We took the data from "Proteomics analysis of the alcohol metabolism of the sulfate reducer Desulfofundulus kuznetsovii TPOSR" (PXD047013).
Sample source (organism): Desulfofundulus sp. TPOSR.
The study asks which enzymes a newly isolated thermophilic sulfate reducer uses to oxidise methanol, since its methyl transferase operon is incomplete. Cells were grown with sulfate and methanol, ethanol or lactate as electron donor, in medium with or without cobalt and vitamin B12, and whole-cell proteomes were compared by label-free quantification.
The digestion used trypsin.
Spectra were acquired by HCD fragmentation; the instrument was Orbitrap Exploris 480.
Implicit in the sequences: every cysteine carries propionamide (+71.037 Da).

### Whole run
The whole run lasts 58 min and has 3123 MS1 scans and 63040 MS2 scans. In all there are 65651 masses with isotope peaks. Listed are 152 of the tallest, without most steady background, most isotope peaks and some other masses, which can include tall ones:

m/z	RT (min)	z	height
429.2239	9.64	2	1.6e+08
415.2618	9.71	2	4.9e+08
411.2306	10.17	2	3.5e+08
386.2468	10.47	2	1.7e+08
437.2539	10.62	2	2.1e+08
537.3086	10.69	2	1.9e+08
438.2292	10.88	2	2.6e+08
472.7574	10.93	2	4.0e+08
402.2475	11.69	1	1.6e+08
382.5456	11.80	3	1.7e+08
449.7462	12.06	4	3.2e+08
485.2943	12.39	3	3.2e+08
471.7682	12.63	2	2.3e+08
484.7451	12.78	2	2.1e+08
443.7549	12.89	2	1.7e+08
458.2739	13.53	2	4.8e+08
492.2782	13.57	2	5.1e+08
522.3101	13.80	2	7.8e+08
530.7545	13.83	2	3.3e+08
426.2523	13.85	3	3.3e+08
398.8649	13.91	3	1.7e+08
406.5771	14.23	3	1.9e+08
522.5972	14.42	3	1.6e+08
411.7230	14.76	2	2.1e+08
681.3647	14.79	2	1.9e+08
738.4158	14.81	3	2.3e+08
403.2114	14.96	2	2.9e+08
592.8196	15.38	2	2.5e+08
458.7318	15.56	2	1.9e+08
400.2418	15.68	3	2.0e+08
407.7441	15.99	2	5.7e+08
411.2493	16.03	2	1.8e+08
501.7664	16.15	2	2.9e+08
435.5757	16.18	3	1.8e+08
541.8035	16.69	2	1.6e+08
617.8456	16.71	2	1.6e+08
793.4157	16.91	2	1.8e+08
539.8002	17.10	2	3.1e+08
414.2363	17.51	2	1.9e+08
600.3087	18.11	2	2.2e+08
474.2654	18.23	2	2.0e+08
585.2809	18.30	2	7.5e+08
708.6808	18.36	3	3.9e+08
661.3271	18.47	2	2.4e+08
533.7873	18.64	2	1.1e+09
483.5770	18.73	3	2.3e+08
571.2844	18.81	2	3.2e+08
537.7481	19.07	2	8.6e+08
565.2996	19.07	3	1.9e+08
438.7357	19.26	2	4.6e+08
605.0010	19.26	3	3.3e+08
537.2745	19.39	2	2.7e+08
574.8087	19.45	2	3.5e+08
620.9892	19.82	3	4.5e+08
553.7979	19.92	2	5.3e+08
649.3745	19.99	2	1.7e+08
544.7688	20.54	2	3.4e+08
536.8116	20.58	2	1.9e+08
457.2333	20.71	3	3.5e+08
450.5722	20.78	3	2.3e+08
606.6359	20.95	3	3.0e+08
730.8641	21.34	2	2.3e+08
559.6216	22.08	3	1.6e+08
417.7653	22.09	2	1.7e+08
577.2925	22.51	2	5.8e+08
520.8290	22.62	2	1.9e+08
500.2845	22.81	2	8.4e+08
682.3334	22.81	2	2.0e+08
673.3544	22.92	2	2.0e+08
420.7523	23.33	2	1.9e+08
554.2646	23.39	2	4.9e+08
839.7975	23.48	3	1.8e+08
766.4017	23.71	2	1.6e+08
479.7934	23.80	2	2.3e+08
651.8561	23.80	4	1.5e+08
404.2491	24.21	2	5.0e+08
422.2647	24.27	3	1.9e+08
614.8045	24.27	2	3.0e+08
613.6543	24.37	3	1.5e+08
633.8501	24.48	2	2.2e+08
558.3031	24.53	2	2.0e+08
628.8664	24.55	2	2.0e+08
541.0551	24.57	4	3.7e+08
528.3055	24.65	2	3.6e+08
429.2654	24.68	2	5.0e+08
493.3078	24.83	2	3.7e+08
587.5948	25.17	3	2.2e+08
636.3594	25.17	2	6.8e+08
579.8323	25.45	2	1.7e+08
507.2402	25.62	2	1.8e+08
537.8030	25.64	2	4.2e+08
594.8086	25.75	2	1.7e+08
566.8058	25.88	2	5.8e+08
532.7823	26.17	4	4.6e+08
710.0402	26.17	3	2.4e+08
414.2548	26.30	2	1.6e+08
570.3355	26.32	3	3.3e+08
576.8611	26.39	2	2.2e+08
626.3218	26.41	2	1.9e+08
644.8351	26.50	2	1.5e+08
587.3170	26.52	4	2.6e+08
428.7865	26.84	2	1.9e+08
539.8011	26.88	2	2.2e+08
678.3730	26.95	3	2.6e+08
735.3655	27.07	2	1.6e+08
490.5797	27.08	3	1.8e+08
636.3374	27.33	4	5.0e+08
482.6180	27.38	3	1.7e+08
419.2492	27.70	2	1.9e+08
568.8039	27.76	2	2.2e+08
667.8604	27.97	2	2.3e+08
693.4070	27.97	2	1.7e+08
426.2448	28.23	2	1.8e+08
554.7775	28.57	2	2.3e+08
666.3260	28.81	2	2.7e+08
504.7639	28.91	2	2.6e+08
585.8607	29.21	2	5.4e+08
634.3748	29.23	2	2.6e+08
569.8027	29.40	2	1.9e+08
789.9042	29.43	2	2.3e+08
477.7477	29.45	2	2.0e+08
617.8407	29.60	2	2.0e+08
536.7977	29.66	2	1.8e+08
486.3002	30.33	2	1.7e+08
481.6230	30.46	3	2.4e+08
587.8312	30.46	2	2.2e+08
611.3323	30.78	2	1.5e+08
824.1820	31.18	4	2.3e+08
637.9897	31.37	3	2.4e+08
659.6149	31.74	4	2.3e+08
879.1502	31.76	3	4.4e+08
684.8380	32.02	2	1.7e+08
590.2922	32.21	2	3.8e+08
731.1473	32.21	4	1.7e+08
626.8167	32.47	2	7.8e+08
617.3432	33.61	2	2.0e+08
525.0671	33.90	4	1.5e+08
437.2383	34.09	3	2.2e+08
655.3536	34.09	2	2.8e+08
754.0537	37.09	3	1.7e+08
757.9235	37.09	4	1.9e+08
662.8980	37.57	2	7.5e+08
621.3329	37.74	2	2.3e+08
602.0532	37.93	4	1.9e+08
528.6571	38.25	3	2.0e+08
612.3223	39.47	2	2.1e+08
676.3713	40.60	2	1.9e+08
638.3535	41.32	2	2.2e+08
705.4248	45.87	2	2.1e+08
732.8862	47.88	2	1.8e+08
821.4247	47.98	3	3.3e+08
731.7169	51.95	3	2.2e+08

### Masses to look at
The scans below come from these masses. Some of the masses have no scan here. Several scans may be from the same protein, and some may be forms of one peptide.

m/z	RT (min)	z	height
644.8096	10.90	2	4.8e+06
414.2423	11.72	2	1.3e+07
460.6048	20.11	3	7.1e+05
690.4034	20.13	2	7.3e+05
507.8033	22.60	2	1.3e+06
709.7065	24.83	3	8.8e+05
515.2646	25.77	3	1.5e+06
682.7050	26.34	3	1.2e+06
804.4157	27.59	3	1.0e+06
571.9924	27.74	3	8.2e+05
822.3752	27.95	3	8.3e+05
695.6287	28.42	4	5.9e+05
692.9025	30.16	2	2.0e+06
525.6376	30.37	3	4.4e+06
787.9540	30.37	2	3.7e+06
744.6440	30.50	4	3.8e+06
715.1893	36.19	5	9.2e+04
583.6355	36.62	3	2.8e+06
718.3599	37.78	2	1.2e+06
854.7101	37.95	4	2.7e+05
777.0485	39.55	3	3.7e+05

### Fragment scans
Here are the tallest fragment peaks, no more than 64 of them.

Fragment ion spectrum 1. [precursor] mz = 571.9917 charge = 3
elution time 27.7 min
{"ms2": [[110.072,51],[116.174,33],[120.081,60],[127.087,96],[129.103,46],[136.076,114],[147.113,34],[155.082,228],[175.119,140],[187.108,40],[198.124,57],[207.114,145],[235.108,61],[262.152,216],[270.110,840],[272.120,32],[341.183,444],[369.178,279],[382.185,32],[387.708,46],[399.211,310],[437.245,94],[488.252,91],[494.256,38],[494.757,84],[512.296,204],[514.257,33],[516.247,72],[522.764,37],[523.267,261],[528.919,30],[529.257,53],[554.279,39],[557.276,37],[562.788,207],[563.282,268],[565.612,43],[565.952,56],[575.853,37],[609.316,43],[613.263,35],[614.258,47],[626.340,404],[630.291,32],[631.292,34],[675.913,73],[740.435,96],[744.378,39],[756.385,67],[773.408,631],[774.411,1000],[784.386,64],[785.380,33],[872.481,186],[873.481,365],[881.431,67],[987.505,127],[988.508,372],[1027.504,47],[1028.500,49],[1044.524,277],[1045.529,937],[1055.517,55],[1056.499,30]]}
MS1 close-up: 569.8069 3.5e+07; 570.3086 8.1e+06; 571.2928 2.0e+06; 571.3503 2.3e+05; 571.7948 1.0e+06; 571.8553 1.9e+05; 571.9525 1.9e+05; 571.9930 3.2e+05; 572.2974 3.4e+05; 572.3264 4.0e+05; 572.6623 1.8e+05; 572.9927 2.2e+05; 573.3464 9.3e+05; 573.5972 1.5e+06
Peak annotations: no ion series assigned
Best hit: unidentified

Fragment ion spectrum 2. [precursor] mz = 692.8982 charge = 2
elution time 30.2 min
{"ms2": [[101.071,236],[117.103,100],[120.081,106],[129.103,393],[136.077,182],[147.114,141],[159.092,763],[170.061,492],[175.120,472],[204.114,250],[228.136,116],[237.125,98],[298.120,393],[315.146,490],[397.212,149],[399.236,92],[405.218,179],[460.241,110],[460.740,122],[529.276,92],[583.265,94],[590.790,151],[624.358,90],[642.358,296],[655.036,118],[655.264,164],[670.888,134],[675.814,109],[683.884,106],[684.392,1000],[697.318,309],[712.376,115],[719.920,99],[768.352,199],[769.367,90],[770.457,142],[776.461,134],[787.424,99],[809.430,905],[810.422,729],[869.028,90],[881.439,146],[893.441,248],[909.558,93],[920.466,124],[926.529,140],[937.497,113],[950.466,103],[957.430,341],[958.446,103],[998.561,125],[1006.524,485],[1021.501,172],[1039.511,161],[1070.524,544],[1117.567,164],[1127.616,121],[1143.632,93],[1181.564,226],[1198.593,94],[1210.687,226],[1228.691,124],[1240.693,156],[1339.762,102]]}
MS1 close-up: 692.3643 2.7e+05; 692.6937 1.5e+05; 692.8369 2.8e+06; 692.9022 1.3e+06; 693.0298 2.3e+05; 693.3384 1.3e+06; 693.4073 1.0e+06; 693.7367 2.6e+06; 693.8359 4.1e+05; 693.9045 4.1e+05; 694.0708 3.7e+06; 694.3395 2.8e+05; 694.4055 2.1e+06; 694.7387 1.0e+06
Peak annotations:
175.120: y1
1228.691: y11
399.236: b3
909.558: b8
1210.687: b11
642.358: y6-18
684.392: precursor-17^2+
Best hit: RLENLVALATER - high, 90%
Probable second peptide in the scan: VQDGKIVVLEDLKLEQPR (3+, m/z 693.74): b2 228.136, y4 529.276, y6 770.457, y8 998.561, y9 1127.616, y10 1240.693, y11 1339.762

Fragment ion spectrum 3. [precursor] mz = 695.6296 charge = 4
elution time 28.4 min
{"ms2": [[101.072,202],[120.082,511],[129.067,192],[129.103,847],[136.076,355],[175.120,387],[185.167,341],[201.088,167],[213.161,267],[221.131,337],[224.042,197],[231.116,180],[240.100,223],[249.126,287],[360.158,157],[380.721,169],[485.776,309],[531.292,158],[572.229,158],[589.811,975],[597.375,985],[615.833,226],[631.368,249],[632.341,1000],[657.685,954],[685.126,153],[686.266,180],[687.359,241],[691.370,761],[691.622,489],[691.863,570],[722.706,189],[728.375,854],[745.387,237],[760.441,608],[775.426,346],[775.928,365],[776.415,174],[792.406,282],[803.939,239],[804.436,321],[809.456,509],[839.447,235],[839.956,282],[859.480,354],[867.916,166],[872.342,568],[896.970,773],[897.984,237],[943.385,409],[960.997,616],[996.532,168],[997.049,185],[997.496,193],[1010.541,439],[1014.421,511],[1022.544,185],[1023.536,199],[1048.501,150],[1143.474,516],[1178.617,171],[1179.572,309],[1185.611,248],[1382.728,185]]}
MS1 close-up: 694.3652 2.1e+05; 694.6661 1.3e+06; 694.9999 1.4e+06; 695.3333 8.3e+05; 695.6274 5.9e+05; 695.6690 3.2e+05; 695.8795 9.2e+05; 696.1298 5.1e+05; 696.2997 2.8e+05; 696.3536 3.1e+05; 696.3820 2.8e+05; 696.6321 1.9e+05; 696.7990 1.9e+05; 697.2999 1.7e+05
Peak annotations:
175.120: y1
531.292: y4
632.341: y5
760.441: y6
380.721: y6^2+
615.833: y11^2+
657.685: y18^3+
728.375: y20^3+
213.161: b2
597.375: b5
809.456: b7
775.426: b14^2+
803.939: b15^2+
839.447: b16^2+
896.970: b17^2+
960.997: b18^2+
1010.541: b19^2+
485.776: y8-17^2+
185.167: a2
691.370: precursor-17^4+
129.067: internal-GA
101.072: imm Q
691.622: precursor-17^4+ M+1
775.928: b14^2+ M+1
804.436: b15^2+ M+1
839.956: b16^2+ M+1
Best hit: LVRIDPDGERVLADGADQVKTEVQR - very high, 99%

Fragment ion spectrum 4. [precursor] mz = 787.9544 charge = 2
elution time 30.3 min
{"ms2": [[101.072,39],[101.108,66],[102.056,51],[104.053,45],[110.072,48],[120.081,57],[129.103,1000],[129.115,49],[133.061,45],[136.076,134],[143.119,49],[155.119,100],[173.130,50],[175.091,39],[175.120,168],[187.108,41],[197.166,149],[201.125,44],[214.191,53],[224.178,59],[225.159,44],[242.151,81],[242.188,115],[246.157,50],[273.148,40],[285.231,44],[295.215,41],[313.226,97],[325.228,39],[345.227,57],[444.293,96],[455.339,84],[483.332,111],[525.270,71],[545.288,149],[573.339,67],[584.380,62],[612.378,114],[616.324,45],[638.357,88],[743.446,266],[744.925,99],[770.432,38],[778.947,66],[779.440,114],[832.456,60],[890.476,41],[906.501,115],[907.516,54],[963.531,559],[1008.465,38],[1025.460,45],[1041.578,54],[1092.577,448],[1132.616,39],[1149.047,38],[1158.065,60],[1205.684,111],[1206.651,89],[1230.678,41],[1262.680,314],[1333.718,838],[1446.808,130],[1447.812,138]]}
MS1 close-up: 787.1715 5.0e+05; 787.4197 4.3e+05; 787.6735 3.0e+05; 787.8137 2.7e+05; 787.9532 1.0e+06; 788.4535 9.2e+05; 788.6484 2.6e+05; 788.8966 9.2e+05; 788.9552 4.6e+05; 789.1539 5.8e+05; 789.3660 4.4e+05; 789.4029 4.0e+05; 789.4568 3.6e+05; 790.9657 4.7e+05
Peak annotations:
175.120: y1
246.157: y2
345.227: y3
444.293: y4
573.339: y5
743.446: y7
906.501: y8
963.531: y9
1092.577: y10
1262.680: y12
1333.718: y13
1446.808: y14
242.188: b2
313.226: b3
483.332: b5
612.378: b6
832.456: b8
1230.678: b12
224.178: b2-18
225.159: b2-17
295.215: b3-18
101.108: a1
214.191: a2
285.231: a3
455.339: a5
584.380: a6
778.947: precursor-18^2+
779.440: precursor-17^2+
242.151: internal-IAG
102.056: imm E
129.115: imm R
136.076: imm Y
1447.812: y14 M+1
Best hit: KIAGLEGYGLEVVAR - very high, 99%

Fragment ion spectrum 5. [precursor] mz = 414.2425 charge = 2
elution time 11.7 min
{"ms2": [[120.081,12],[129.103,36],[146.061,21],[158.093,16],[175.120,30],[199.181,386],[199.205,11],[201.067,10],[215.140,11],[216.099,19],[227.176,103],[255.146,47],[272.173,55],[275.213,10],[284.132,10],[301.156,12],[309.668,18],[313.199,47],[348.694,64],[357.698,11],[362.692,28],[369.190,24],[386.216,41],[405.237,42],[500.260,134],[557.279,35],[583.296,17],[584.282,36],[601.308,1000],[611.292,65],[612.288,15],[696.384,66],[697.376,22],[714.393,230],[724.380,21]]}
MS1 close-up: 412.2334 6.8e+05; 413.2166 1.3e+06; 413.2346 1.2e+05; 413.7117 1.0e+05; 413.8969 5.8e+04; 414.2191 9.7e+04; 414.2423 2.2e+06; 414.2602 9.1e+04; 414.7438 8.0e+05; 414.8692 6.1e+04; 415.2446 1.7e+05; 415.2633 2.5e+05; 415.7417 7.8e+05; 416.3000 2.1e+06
Peak annotations:
175.120: y1
272.173: y2
386.216: y3
500.260: y4
601.308: y5
301.156: y5^2+
714.393: y6
357.698: y6^2+
227.176: b2
158.093: y1-17
255.146: y2-17
369.190: y3-17
583.296: y5-18
584.282: y5-17
696.384: y6-18
348.694: y6-18^2+
199.181: a2
405.237: precursor-18^2+
215.140: internal-LT
216.099: internal-TN
Best hit: LLTNNPR - very high, 99%

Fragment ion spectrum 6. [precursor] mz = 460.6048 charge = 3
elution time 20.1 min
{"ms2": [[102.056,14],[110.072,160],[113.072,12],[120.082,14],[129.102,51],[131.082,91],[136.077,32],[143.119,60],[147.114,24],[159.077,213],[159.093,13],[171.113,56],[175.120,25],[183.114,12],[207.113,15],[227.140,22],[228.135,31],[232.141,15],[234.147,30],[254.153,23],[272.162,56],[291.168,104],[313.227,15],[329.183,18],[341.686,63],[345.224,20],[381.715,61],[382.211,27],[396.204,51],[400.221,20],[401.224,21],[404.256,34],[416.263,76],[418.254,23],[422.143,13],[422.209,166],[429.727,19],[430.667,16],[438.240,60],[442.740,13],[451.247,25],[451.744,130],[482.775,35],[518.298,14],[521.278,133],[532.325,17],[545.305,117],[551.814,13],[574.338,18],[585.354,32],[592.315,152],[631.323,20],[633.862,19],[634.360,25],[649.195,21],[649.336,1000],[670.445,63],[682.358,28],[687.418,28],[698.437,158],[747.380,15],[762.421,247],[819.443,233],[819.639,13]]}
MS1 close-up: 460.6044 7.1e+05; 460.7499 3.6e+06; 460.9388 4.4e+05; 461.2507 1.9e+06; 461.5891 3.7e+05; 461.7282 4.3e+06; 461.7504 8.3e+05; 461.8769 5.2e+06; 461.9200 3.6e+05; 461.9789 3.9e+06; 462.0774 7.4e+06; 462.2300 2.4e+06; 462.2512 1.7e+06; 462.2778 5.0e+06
Peak annotations:
175.120: y1
232.141: y2
345.224: y3
416.263: y4
545.305: y5
682.358: y6
341.686: y6^2+
633.862: y11^2+
585.354: b5
698.437: b6
418.254: b7^2+
482.775: b8^2+
518.298: b9^2+
551.814: y10-17^2+
670.445: a6
102.056: imm E
110.072: imm H
120.082: imm F
634.360: y11^2+ M+1
Best hit: LFRPAIHEAIGR - very high, 99%

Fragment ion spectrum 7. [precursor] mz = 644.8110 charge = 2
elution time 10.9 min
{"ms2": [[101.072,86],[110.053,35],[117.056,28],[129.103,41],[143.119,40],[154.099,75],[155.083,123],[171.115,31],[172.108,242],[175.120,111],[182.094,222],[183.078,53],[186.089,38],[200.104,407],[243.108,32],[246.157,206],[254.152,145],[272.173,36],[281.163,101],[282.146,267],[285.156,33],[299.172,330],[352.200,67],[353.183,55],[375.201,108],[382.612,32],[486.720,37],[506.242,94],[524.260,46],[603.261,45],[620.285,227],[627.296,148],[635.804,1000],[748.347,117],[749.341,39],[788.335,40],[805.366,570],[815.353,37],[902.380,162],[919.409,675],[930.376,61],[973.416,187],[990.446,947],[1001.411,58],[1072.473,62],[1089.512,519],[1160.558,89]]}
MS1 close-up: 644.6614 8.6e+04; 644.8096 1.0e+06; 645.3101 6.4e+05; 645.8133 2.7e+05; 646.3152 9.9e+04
Peak annotations:
175.120: y1
246.157: y2
375.201: y3
506.242: y4
620.285: y5
748.347: y6
805.366: y7
919.409: y8
990.446: y9
1089.512: y10
1160.558: y11
200.104: b2
299.172: b3
603.261: y5-17
788.335: y7-17
902.380: y8-17
973.416: y9-17
486.720: y9-18^2+
182.094: b2-18
183.078: b2-17
281.163: b3-18
282.146: b3-17
352.200: b4-18
353.183: b4-17
101.072: a1
172.108: a2
635.804: precursor-18^2+
143.119: internal-AV-28
171.115: internal-AV
186.089: internal-AN
243.108: internal-QN
285.156: internal-VAN
Best hit: QAVANGQNMEAR - very high, 99%

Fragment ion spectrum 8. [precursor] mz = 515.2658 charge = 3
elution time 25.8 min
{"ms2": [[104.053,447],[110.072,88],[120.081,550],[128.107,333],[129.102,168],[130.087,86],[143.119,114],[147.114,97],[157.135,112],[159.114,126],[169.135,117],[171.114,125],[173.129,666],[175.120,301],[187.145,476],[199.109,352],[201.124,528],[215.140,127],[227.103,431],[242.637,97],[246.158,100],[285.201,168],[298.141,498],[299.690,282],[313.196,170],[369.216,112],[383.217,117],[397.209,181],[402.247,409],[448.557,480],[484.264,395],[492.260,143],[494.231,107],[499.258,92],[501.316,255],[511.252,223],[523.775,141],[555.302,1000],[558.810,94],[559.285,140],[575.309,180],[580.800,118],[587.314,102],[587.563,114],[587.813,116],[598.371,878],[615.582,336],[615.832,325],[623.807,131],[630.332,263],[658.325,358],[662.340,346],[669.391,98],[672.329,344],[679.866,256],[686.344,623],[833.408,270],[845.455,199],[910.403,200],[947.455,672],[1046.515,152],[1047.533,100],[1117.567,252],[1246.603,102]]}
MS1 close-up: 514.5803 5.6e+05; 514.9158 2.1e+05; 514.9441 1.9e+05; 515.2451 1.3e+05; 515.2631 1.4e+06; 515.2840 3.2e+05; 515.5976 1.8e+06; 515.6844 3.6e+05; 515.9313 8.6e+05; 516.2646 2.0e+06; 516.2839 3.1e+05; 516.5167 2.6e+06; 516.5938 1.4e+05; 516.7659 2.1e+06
Peak annotations:
175.120: y1
246.158: y2
383.217: y3
484.264: y4
242.637: y4^2+
555.302: y5
686.344: y6
833.408: y7
947.455: y8
1117.567: y10
559.285: y10^2+
1246.603: y11
623.807: y11^2+
672.329: y12^2+
448.557: y12^3+
201.124: b2
173.129: a2
143.119: internal-AV-28
171.114: internal-AV
199.109: internal-TP
227.103: internal-PE
298.141: internal-PEA
397.209: internal-PEAV
511.252: internal-PEAVN
658.325: internal-PEAVNF
104.053: imm M
110.072: imm H
120.081: imm F
Best hit: VTPEAVNFMATHAR - very high, 99%

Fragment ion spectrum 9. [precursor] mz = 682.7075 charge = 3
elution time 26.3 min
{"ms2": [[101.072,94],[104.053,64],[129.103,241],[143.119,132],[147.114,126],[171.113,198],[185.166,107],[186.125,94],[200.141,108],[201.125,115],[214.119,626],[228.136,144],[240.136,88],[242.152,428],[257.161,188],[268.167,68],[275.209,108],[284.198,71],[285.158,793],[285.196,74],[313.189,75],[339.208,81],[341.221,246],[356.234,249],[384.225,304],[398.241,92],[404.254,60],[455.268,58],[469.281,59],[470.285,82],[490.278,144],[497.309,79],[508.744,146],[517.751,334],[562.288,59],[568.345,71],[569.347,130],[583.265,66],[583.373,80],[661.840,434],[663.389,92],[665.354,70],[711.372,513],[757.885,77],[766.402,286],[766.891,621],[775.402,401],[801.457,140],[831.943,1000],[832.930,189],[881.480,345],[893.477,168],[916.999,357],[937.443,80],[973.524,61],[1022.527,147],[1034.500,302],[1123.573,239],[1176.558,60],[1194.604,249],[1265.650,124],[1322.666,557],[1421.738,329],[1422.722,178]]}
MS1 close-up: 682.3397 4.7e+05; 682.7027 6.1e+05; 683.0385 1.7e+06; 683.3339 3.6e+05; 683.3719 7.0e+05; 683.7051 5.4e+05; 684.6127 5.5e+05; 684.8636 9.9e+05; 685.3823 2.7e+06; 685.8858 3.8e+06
Peak annotations: no ion series assigned
Best hit: no peptide assigned

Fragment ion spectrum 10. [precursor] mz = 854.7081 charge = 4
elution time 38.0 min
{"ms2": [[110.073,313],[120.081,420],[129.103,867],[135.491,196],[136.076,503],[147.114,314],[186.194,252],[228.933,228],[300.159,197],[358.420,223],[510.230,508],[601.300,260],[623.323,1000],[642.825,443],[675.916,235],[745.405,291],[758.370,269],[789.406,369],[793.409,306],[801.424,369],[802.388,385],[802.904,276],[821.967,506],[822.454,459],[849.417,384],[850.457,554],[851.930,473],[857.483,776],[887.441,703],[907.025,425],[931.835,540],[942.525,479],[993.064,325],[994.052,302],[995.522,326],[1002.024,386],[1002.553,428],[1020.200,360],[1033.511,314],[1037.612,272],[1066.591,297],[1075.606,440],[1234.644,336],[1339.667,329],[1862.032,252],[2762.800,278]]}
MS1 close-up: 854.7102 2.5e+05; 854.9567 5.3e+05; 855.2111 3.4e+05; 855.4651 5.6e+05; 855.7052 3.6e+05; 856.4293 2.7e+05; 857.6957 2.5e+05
Peak annotations:
147.114: y1
1037.612: y10
675.916: y13^2+
821.967: y15^2+
857.483: y16^2+
907.025: y17^2+
942.525: y18^2+
993.064: y19^2+
1066.591: y20^2+
931.835: y26^3+
510.230: b5
623.323: b6
642.825: b12^2+
802.388: b15^2+
851.930: b16^2+
887.441: b17^2+
1033.511: b19^2+
129.103: y1-18
758.370: b14-17^2+
850.457: precursor-17^4+
110.073: imm H
120.081: imm F
136.076: imm Y
Best hit: VDSAHLPTKYGDFTAVAYESLLDGKGHLALVK - high, 90%

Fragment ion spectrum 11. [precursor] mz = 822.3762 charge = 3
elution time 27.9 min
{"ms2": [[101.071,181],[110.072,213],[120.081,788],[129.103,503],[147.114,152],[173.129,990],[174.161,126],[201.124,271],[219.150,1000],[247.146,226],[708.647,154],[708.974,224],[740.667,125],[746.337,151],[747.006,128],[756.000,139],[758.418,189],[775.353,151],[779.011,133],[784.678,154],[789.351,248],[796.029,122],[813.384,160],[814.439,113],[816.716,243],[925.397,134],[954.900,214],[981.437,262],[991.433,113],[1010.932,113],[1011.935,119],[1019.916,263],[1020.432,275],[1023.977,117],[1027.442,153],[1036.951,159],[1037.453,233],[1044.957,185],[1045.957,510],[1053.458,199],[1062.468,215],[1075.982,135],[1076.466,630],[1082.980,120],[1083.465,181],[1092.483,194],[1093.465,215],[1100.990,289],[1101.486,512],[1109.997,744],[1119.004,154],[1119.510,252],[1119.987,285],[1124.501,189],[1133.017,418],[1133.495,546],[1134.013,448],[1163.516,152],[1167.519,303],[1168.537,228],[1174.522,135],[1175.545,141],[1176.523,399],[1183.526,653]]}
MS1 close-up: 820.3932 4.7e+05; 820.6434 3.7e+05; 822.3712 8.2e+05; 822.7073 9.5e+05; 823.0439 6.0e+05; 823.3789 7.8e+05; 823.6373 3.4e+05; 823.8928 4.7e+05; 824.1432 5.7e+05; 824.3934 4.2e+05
Peak annotations:
147.114: y1
981.437: y19^2+
1045.957: y20^2+
1109.997: y21^2+
1183.526: y22^2+
789.351: y22^3+
247.146: b2
1037.453: b20^2+
129.103: y1-18
201.124: y2-17
813.384: y16-18^2+
1036.951: y20-18^2+
1100.990: y21-18^2+
1174.522: y22-18^2+
219.150: a2
101.071: imm Q
110.072: imm H
120.081: imm F
1101.486: y21-18^2+ M+1
Best hit: VFQESGCD[Dehydrated]MIISLGGGSSHDCAK - very low, 5%; or VFQESGCDMIIS[Dehydrated]LGGGSSHDCAK - very low, 5%; or VFQES[Dehydrated]GCDMIISLGGGSSHDCAK - very low, 5%; or VFQESGCDMIISLGGGSSHD[Dehydrated]CAK - very low, 5%
The peaks do not settle the modification site.

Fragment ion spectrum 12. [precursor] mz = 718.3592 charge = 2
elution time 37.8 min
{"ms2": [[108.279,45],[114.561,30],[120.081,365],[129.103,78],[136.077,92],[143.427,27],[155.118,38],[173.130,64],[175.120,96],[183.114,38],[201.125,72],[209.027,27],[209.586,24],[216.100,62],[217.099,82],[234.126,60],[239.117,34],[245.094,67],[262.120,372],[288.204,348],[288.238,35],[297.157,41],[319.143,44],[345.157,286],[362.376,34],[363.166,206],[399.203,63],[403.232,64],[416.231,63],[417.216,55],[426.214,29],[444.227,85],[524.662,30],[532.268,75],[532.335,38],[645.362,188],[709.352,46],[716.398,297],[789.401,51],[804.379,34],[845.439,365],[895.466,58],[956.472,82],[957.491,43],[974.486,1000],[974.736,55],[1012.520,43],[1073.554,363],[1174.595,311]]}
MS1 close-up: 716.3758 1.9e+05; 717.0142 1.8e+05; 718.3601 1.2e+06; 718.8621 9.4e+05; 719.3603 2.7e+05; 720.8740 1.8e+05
Peak annotations:
175.120: y1
288.204: y2
403.232: y3
532.268: y4
645.362: y5
716.398: y6
845.439: y7
974.486: y8
1073.554: y9
1174.595: y10
262.120: b2
363.166: b3
956.472: y8-18
245.094: b2-17
345.157: b3-18
444.227: b4-18
234.126: a2
709.352: precursor-18^2+
173.130: internal-TV-28
183.114: internal-TV-18
201.125: internal-TV
216.100: internal-NT
120.081: imm F
Best hit: FNTVEEAIEDIR - very high, 99%

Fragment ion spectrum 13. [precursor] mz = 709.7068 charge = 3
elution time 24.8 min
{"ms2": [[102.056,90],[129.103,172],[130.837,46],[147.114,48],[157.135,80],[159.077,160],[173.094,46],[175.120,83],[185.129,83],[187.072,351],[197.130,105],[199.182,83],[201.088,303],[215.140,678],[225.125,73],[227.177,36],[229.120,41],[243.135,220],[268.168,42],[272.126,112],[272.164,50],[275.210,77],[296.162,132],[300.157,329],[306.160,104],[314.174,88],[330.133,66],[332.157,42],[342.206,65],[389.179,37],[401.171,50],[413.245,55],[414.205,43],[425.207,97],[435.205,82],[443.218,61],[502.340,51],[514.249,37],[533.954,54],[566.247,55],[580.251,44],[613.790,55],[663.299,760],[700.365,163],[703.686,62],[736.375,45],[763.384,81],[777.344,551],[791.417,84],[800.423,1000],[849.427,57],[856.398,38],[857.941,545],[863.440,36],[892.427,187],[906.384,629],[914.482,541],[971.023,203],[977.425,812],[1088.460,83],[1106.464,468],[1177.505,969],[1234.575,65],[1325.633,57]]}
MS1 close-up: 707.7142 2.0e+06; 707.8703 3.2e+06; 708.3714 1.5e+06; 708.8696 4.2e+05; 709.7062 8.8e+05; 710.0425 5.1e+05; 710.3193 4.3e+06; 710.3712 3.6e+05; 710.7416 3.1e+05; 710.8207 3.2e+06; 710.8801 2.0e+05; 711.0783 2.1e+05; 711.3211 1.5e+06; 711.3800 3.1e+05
Peak annotations:
147.114: y1
275.210: y2
502.340: y4
800.423: y13^2+
857.941: y14^2+
914.482: y15^2+
971.023: y16^2+
187.072: b2
300.157: b3
413.245: b4
129.103: y1-18
791.417: y13-18^2+
849.427: y14-17^2+
159.077: a2
272.164: a3
342.206: internal-LLD
102.056: imm E
Best hit: DALLDPQEREELTDQVKK - high, 90%
Probable second peptide in the scan: EIAEAENPMEMR (2+, m/z 710.32): y1 175.120, b2 243.135, y2 306.160, b3 314.174, y3 435.205, b4 443.218, y4 566.247, y5 663.299, y6 777.344, y7 906.384, y8 977.425, y9 1106.464, y10 1177.505

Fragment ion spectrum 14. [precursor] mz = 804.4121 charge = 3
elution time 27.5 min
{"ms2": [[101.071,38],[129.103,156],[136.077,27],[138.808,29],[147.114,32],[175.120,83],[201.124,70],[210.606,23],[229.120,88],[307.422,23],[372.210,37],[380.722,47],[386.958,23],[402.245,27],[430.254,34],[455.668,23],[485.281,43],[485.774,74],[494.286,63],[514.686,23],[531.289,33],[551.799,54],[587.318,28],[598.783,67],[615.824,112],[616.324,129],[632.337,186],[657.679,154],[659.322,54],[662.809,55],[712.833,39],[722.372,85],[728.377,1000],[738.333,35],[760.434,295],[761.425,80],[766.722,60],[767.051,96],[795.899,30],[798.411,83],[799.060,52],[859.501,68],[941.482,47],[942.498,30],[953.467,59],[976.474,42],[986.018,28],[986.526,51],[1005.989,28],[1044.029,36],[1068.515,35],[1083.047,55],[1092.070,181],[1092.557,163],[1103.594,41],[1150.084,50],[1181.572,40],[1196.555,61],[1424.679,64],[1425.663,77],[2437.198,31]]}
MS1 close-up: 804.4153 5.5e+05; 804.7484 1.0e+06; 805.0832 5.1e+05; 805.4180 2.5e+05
Relative to scan 3, this peptide measures about 368.27 Da lighter. Recurring here: scan 3's y1, y4, y5, y6, y6^2+, y11^2+ and y20^3+. Moved by the same mass, divided by the ion's charge: scan 3's b17^2+ to 712.833 (b14^2+ here).
Peak annotations:
175.120: y1
402.245: y3
531.289: y4
632.337: y5
760.434: y6
380.722: y6^2+
859.501: y7
430.254: y7^2+
494.286: y8^2+
551.799: y9^2+
587.318: y10^2+
615.824: y11^2+
986.018: y18^2+
1092.070: y20^2+
728.377: y20^3+
766.722: y21^3+
229.120: b2
1181.572: b11
1424.679: b14
712.833: b14^2+
372.210: y6-17^2+
485.281: y8-18^2+
485.774: y8-17^2+
1083.047: y20-18^2+
201.124: a2
798.411: precursor-18^3+
101.071: imm Q
616.324: y11^2+ M+1
767.051: y21^3+ M+1
986.526: y18^2+ M+1
Best hit: IDPDGERVLADGADQVKTEVQR - very high, 98%

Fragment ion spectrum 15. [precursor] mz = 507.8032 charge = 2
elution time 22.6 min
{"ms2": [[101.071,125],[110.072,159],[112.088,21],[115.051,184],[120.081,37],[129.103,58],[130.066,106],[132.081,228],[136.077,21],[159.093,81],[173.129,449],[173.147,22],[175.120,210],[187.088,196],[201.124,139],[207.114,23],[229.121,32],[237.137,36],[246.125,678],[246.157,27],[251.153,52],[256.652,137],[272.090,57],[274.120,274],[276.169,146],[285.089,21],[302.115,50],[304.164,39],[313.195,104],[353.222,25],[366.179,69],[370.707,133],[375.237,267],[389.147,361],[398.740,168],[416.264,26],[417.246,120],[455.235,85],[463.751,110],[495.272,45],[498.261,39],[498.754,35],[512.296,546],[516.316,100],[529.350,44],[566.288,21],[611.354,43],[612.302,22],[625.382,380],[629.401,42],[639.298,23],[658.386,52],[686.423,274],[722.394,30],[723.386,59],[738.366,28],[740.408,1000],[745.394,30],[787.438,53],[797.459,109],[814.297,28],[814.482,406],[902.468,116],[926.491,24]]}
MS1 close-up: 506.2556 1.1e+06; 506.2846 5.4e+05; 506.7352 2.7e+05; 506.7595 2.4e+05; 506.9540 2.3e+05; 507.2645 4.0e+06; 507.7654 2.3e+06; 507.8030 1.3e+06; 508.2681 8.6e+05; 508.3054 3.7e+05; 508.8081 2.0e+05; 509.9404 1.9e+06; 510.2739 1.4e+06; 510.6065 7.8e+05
Peak annotations:
175.120: y1
304.164: y2
417.246: y3
516.316: y4
629.401: y5
686.423: y6
814.482: y7
201.124: b2
797.459: y7-17
398.740: y7-18^2+
173.129: a2
101.071: imm Q
112.088: imm R-17
Best hit: TVQGLVIER - very high, 99%
Probable second peptide in the scan: SWDLHVTR (2+, m/z 507.27): b2 274.120, y2 276.169, y3 375.237, b3 389.147, y4 512.296, y5 625.382, y6 740.408, y7 926.491

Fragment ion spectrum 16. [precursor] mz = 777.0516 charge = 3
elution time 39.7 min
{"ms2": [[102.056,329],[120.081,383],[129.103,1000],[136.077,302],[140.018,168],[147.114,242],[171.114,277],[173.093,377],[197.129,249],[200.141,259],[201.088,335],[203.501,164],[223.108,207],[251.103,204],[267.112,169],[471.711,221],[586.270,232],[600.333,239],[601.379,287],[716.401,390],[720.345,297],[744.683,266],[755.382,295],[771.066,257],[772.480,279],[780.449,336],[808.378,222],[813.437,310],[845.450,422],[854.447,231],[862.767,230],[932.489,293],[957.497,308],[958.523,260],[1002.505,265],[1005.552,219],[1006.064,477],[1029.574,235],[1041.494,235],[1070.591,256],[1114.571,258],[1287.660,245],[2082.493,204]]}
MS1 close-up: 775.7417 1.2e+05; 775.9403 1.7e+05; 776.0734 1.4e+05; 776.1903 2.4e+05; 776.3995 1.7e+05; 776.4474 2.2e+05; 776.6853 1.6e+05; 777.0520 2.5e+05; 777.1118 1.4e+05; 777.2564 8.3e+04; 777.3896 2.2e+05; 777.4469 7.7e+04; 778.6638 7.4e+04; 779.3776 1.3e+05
Peak annotations:
147.114: y1
601.379: y5
716.401: y6
845.450: y7
958.523: y8
1029.574: y9
1287.660: y11
471.711: b7^2+
1041.494: b8
129.103: y1-18
755.382: precursor-64^3+
102.056: imm E
120.081: imm F
Best hit: M[Oxidation]EFRFNTVEEAIEDIRQGK with an M+1 precursor - high, 90%

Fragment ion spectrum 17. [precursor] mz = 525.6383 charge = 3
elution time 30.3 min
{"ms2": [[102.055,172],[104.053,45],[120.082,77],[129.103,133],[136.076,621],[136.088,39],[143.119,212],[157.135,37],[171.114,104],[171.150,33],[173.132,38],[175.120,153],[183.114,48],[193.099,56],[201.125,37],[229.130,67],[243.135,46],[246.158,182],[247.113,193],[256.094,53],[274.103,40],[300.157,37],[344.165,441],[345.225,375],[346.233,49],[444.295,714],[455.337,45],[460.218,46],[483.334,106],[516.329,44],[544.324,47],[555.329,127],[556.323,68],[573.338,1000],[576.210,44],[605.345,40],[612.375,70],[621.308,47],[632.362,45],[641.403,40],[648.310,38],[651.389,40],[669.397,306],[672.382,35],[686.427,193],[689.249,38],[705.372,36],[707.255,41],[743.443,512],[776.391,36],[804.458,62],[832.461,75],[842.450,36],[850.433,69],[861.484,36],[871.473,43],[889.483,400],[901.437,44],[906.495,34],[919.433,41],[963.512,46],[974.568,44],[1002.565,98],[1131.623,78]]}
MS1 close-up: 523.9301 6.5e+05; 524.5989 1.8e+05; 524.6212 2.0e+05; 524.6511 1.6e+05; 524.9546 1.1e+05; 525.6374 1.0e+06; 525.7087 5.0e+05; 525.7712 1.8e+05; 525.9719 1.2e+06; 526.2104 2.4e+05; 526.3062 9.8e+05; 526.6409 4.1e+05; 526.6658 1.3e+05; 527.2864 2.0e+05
The same neutral mass as scan 4, in a different charge state and at about the same time. The peaks in common include that scan's b8, y1, y2, y3, y4, y5, y7 and y8.
Peak annotations:
175.120: y1
246.158: y2
345.225: y3
444.295: y4
573.338: y5
686.427: y6
743.443: y7
906.495: y8
483.334: b5
612.375: b6
669.397: b7
832.461: b8
889.483: b9
1002.565: b10
1131.623: b11
229.130: y2-17
555.329: y5-18
651.389: b7-18
871.473: b9-18
455.337: a5
641.403: a7
861.484: a9
974.568: a10
143.119: internal-GL-28
171.114: internal-GL
243.135: internal-LE
300.157: internal-GLE
102.055: imm E
136.076: imm Y
Best hit: KIAGLEGYGLEVVAR - very high, 99%
Probable second peptide in the scan: DTGMGGGMPPM (2+, m/z 525.71): y2 247.113, b3 274.103, y3 344.165, b7 576.210, b8 707.255

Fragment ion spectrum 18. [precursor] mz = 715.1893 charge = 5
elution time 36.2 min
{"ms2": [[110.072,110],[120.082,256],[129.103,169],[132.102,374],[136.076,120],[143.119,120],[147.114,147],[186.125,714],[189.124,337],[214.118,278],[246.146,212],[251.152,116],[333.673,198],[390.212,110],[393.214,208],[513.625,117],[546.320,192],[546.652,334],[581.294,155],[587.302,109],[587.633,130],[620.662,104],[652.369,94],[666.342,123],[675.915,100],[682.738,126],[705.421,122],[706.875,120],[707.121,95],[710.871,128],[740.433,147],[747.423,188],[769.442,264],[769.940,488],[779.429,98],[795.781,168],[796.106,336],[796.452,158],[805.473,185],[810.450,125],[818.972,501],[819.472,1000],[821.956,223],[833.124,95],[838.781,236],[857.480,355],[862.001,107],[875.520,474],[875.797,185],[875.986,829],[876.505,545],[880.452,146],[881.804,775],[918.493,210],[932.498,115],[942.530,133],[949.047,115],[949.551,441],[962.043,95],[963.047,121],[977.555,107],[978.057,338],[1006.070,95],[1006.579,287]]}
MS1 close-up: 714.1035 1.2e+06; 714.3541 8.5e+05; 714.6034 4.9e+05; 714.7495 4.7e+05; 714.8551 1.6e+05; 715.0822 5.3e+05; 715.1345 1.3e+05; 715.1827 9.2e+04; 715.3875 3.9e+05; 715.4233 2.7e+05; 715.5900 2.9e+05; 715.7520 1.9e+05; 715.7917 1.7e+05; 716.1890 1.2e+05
Compared with scan 10, the neutral mass is about 156.11 Da heavier. The peaks in common include that scan's y1, y13^2+, y15^2+, y16^2+ and y18^2+. Moved by the same mass, divided by the ion's charge: scan 10's b5 to 666.342 (b6 here), b6 to 779.429 (b7 here), b15^2+ to 880.452 (b16^2+ here).
Peak annotations:
147.114: y1
675.915: y13^2+
740.433: y14^2+
821.956: y15^2+
857.480: y16^2+
942.530: y18^2+
666.342: b6
333.673: b6^2+
779.429: b7
390.212: b7^2+
880.452: b16^2+
587.302: b16^3+
129.103: y1-18
110.072: imm H
120.082: imm F
136.076: imm Y
587.633: b16^3+ M+1
Best hit: RVDSAHLPTKYGDFTAVAYESLLDGKGHLALVK - high, 90%

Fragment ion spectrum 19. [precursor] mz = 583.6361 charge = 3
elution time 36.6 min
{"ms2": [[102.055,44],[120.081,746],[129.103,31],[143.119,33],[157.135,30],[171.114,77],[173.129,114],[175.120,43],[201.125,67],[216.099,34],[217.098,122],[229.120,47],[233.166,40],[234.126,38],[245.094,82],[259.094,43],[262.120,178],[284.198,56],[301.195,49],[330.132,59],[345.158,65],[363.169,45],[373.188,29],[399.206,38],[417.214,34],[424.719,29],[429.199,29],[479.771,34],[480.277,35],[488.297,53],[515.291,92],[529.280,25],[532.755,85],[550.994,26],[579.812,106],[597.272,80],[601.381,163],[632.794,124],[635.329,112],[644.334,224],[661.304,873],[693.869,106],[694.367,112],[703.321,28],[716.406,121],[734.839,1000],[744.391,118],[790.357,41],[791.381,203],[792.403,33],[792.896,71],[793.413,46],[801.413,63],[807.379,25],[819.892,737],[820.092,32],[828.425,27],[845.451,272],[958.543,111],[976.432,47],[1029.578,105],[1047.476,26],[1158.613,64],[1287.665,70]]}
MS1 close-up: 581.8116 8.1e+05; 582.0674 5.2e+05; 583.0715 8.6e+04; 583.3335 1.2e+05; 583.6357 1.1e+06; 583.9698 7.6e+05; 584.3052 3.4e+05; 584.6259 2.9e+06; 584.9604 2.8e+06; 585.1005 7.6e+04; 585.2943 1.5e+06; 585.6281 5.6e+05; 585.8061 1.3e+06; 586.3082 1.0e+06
Against scan 12, this peptide measures about 313.18 Da heavier. Shared peaks include that scan's b2 and b3. Moved by the same mass: that scan's y1 to 488.297 (y4 here), y2 to 601.381 (y5 here), y3 to 716.406 (y6 here), y4 to 845.451 (y7 here), y5 to 958.543 (y8 here).
Peak annotations:
488.297: y4
601.381: y5
301.195: y5^2+
716.406: y6
845.451: y7
958.543: y8
479.771: y8^2+
1029.578: y9
515.291: y9^2+
1158.613: y10
579.812: y10^2+
1287.665: y11
644.334: y11^2+
693.869: y12^2+
744.391: y13^2+
801.413: y14^2+
262.120: b2
363.169: b3
129.103: y1-18
828.425: y7-17
635.329: y11-18^2+
792.403: y14-18^2+
245.094: b2-17
345.158: b3-18
792.896: b14-18^2+
234.126: a2
173.129: internal-TV-28
201.125: internal-TV
216.099: internal-NT
229.120: internal-VE
259.094: internal-EE
330.132: internal-EEA
429.199: internal-VEEA
102.055: imm E
120.081: imm F
480.277: y8^2+ M+1
694.367: y12^2+ M+1
Best hit: FNTVEEAIEDIRQGK - very high, 99%

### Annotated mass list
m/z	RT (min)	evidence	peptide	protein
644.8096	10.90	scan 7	QAVANGQNMEAR	Iron-containing alcohol dehydrogenase (A0A6N7IMC2)
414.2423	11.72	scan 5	LLTNNPR	ribBA
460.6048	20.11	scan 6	LFRPAIHEAIGR	Glucose-1-phosphate thymidylyltransferase (A0A1M6EVI1)
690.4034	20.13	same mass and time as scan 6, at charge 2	LFRPAIHEAIGR	Glucose-1-phosphate thymidylyltransferase (A0A1M6EVI1)
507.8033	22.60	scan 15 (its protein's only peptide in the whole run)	TVQGLVIER	Putative radical SAM enzyme, TIGR03279 family (A0A1M6HI74) (rests on one peptide)
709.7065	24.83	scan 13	DALLDPQEREELTDQVKK	Nuclease SbcCD subunit C (A0A1M6HAC5)
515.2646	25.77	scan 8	VTPEAVNFMATHAR	ribBA
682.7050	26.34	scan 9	no label	-
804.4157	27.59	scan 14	IDPDGERVLADGADQVKTEVQR	Nuclease SbcCD subunit C (A0A1M6HAC5)
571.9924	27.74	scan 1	no label	-
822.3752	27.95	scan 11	VFQESGCD[Dehydrated]MIISLGGGSSHDCAK (only a guess)	Iron-containing alcohol dehydrogenase (A0A6N7IMC2), if the peptide is right
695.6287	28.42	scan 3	LVRIDPDGERVLADGADQVKTEVQR	Nuclease SbcCD subunit C (A0A1M6HAC5)
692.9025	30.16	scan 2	RLENLVALATER	Nuclease SbcCD subunit C (A0A1M6HAC5)
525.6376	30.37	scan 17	KIAGLEGYGLEVVAR	ribBA
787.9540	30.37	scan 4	KIAGLEGYGLEVVAR	ribBA
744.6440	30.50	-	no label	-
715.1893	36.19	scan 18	RVDSAHLPTKYGDFTAVAYESLLDGKGHLALVK	ribBA
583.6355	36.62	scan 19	FNTVEEAIEDIRQGK	ribBA
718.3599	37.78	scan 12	FNTVEEAIEDIR	ribBA
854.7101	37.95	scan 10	VDSAHLPTKYGDFTAVAYESLLDGKGHLALVK	ribBA
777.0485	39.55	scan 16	M[Oxidation]EFRFNTVEEAIEDIRQGK with an M+1 precursor	ribBA

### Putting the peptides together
- Scans 2, 3, 13 and 14: 4 peptides of Nuclease SbcCD subunit C (SAMN02745219_01960, A0A1M6HAC5, Desulfofundulus thermosubterraneus). These scans cover residues 112-136, 940-957 and 1061-1072 of its 1206 residues.
- Scans 4, 5, 8, 10, 12, 16, 17, 18 and 19: 8 peptides of Riboflavin biosynthesis protein RibBA (ribBA, A0A1M6KFX9, Desulfofundulus thermosubterraneus). These scans cover residues 1-19, 42-55, 209-241 and 351-372 of its 405 residues.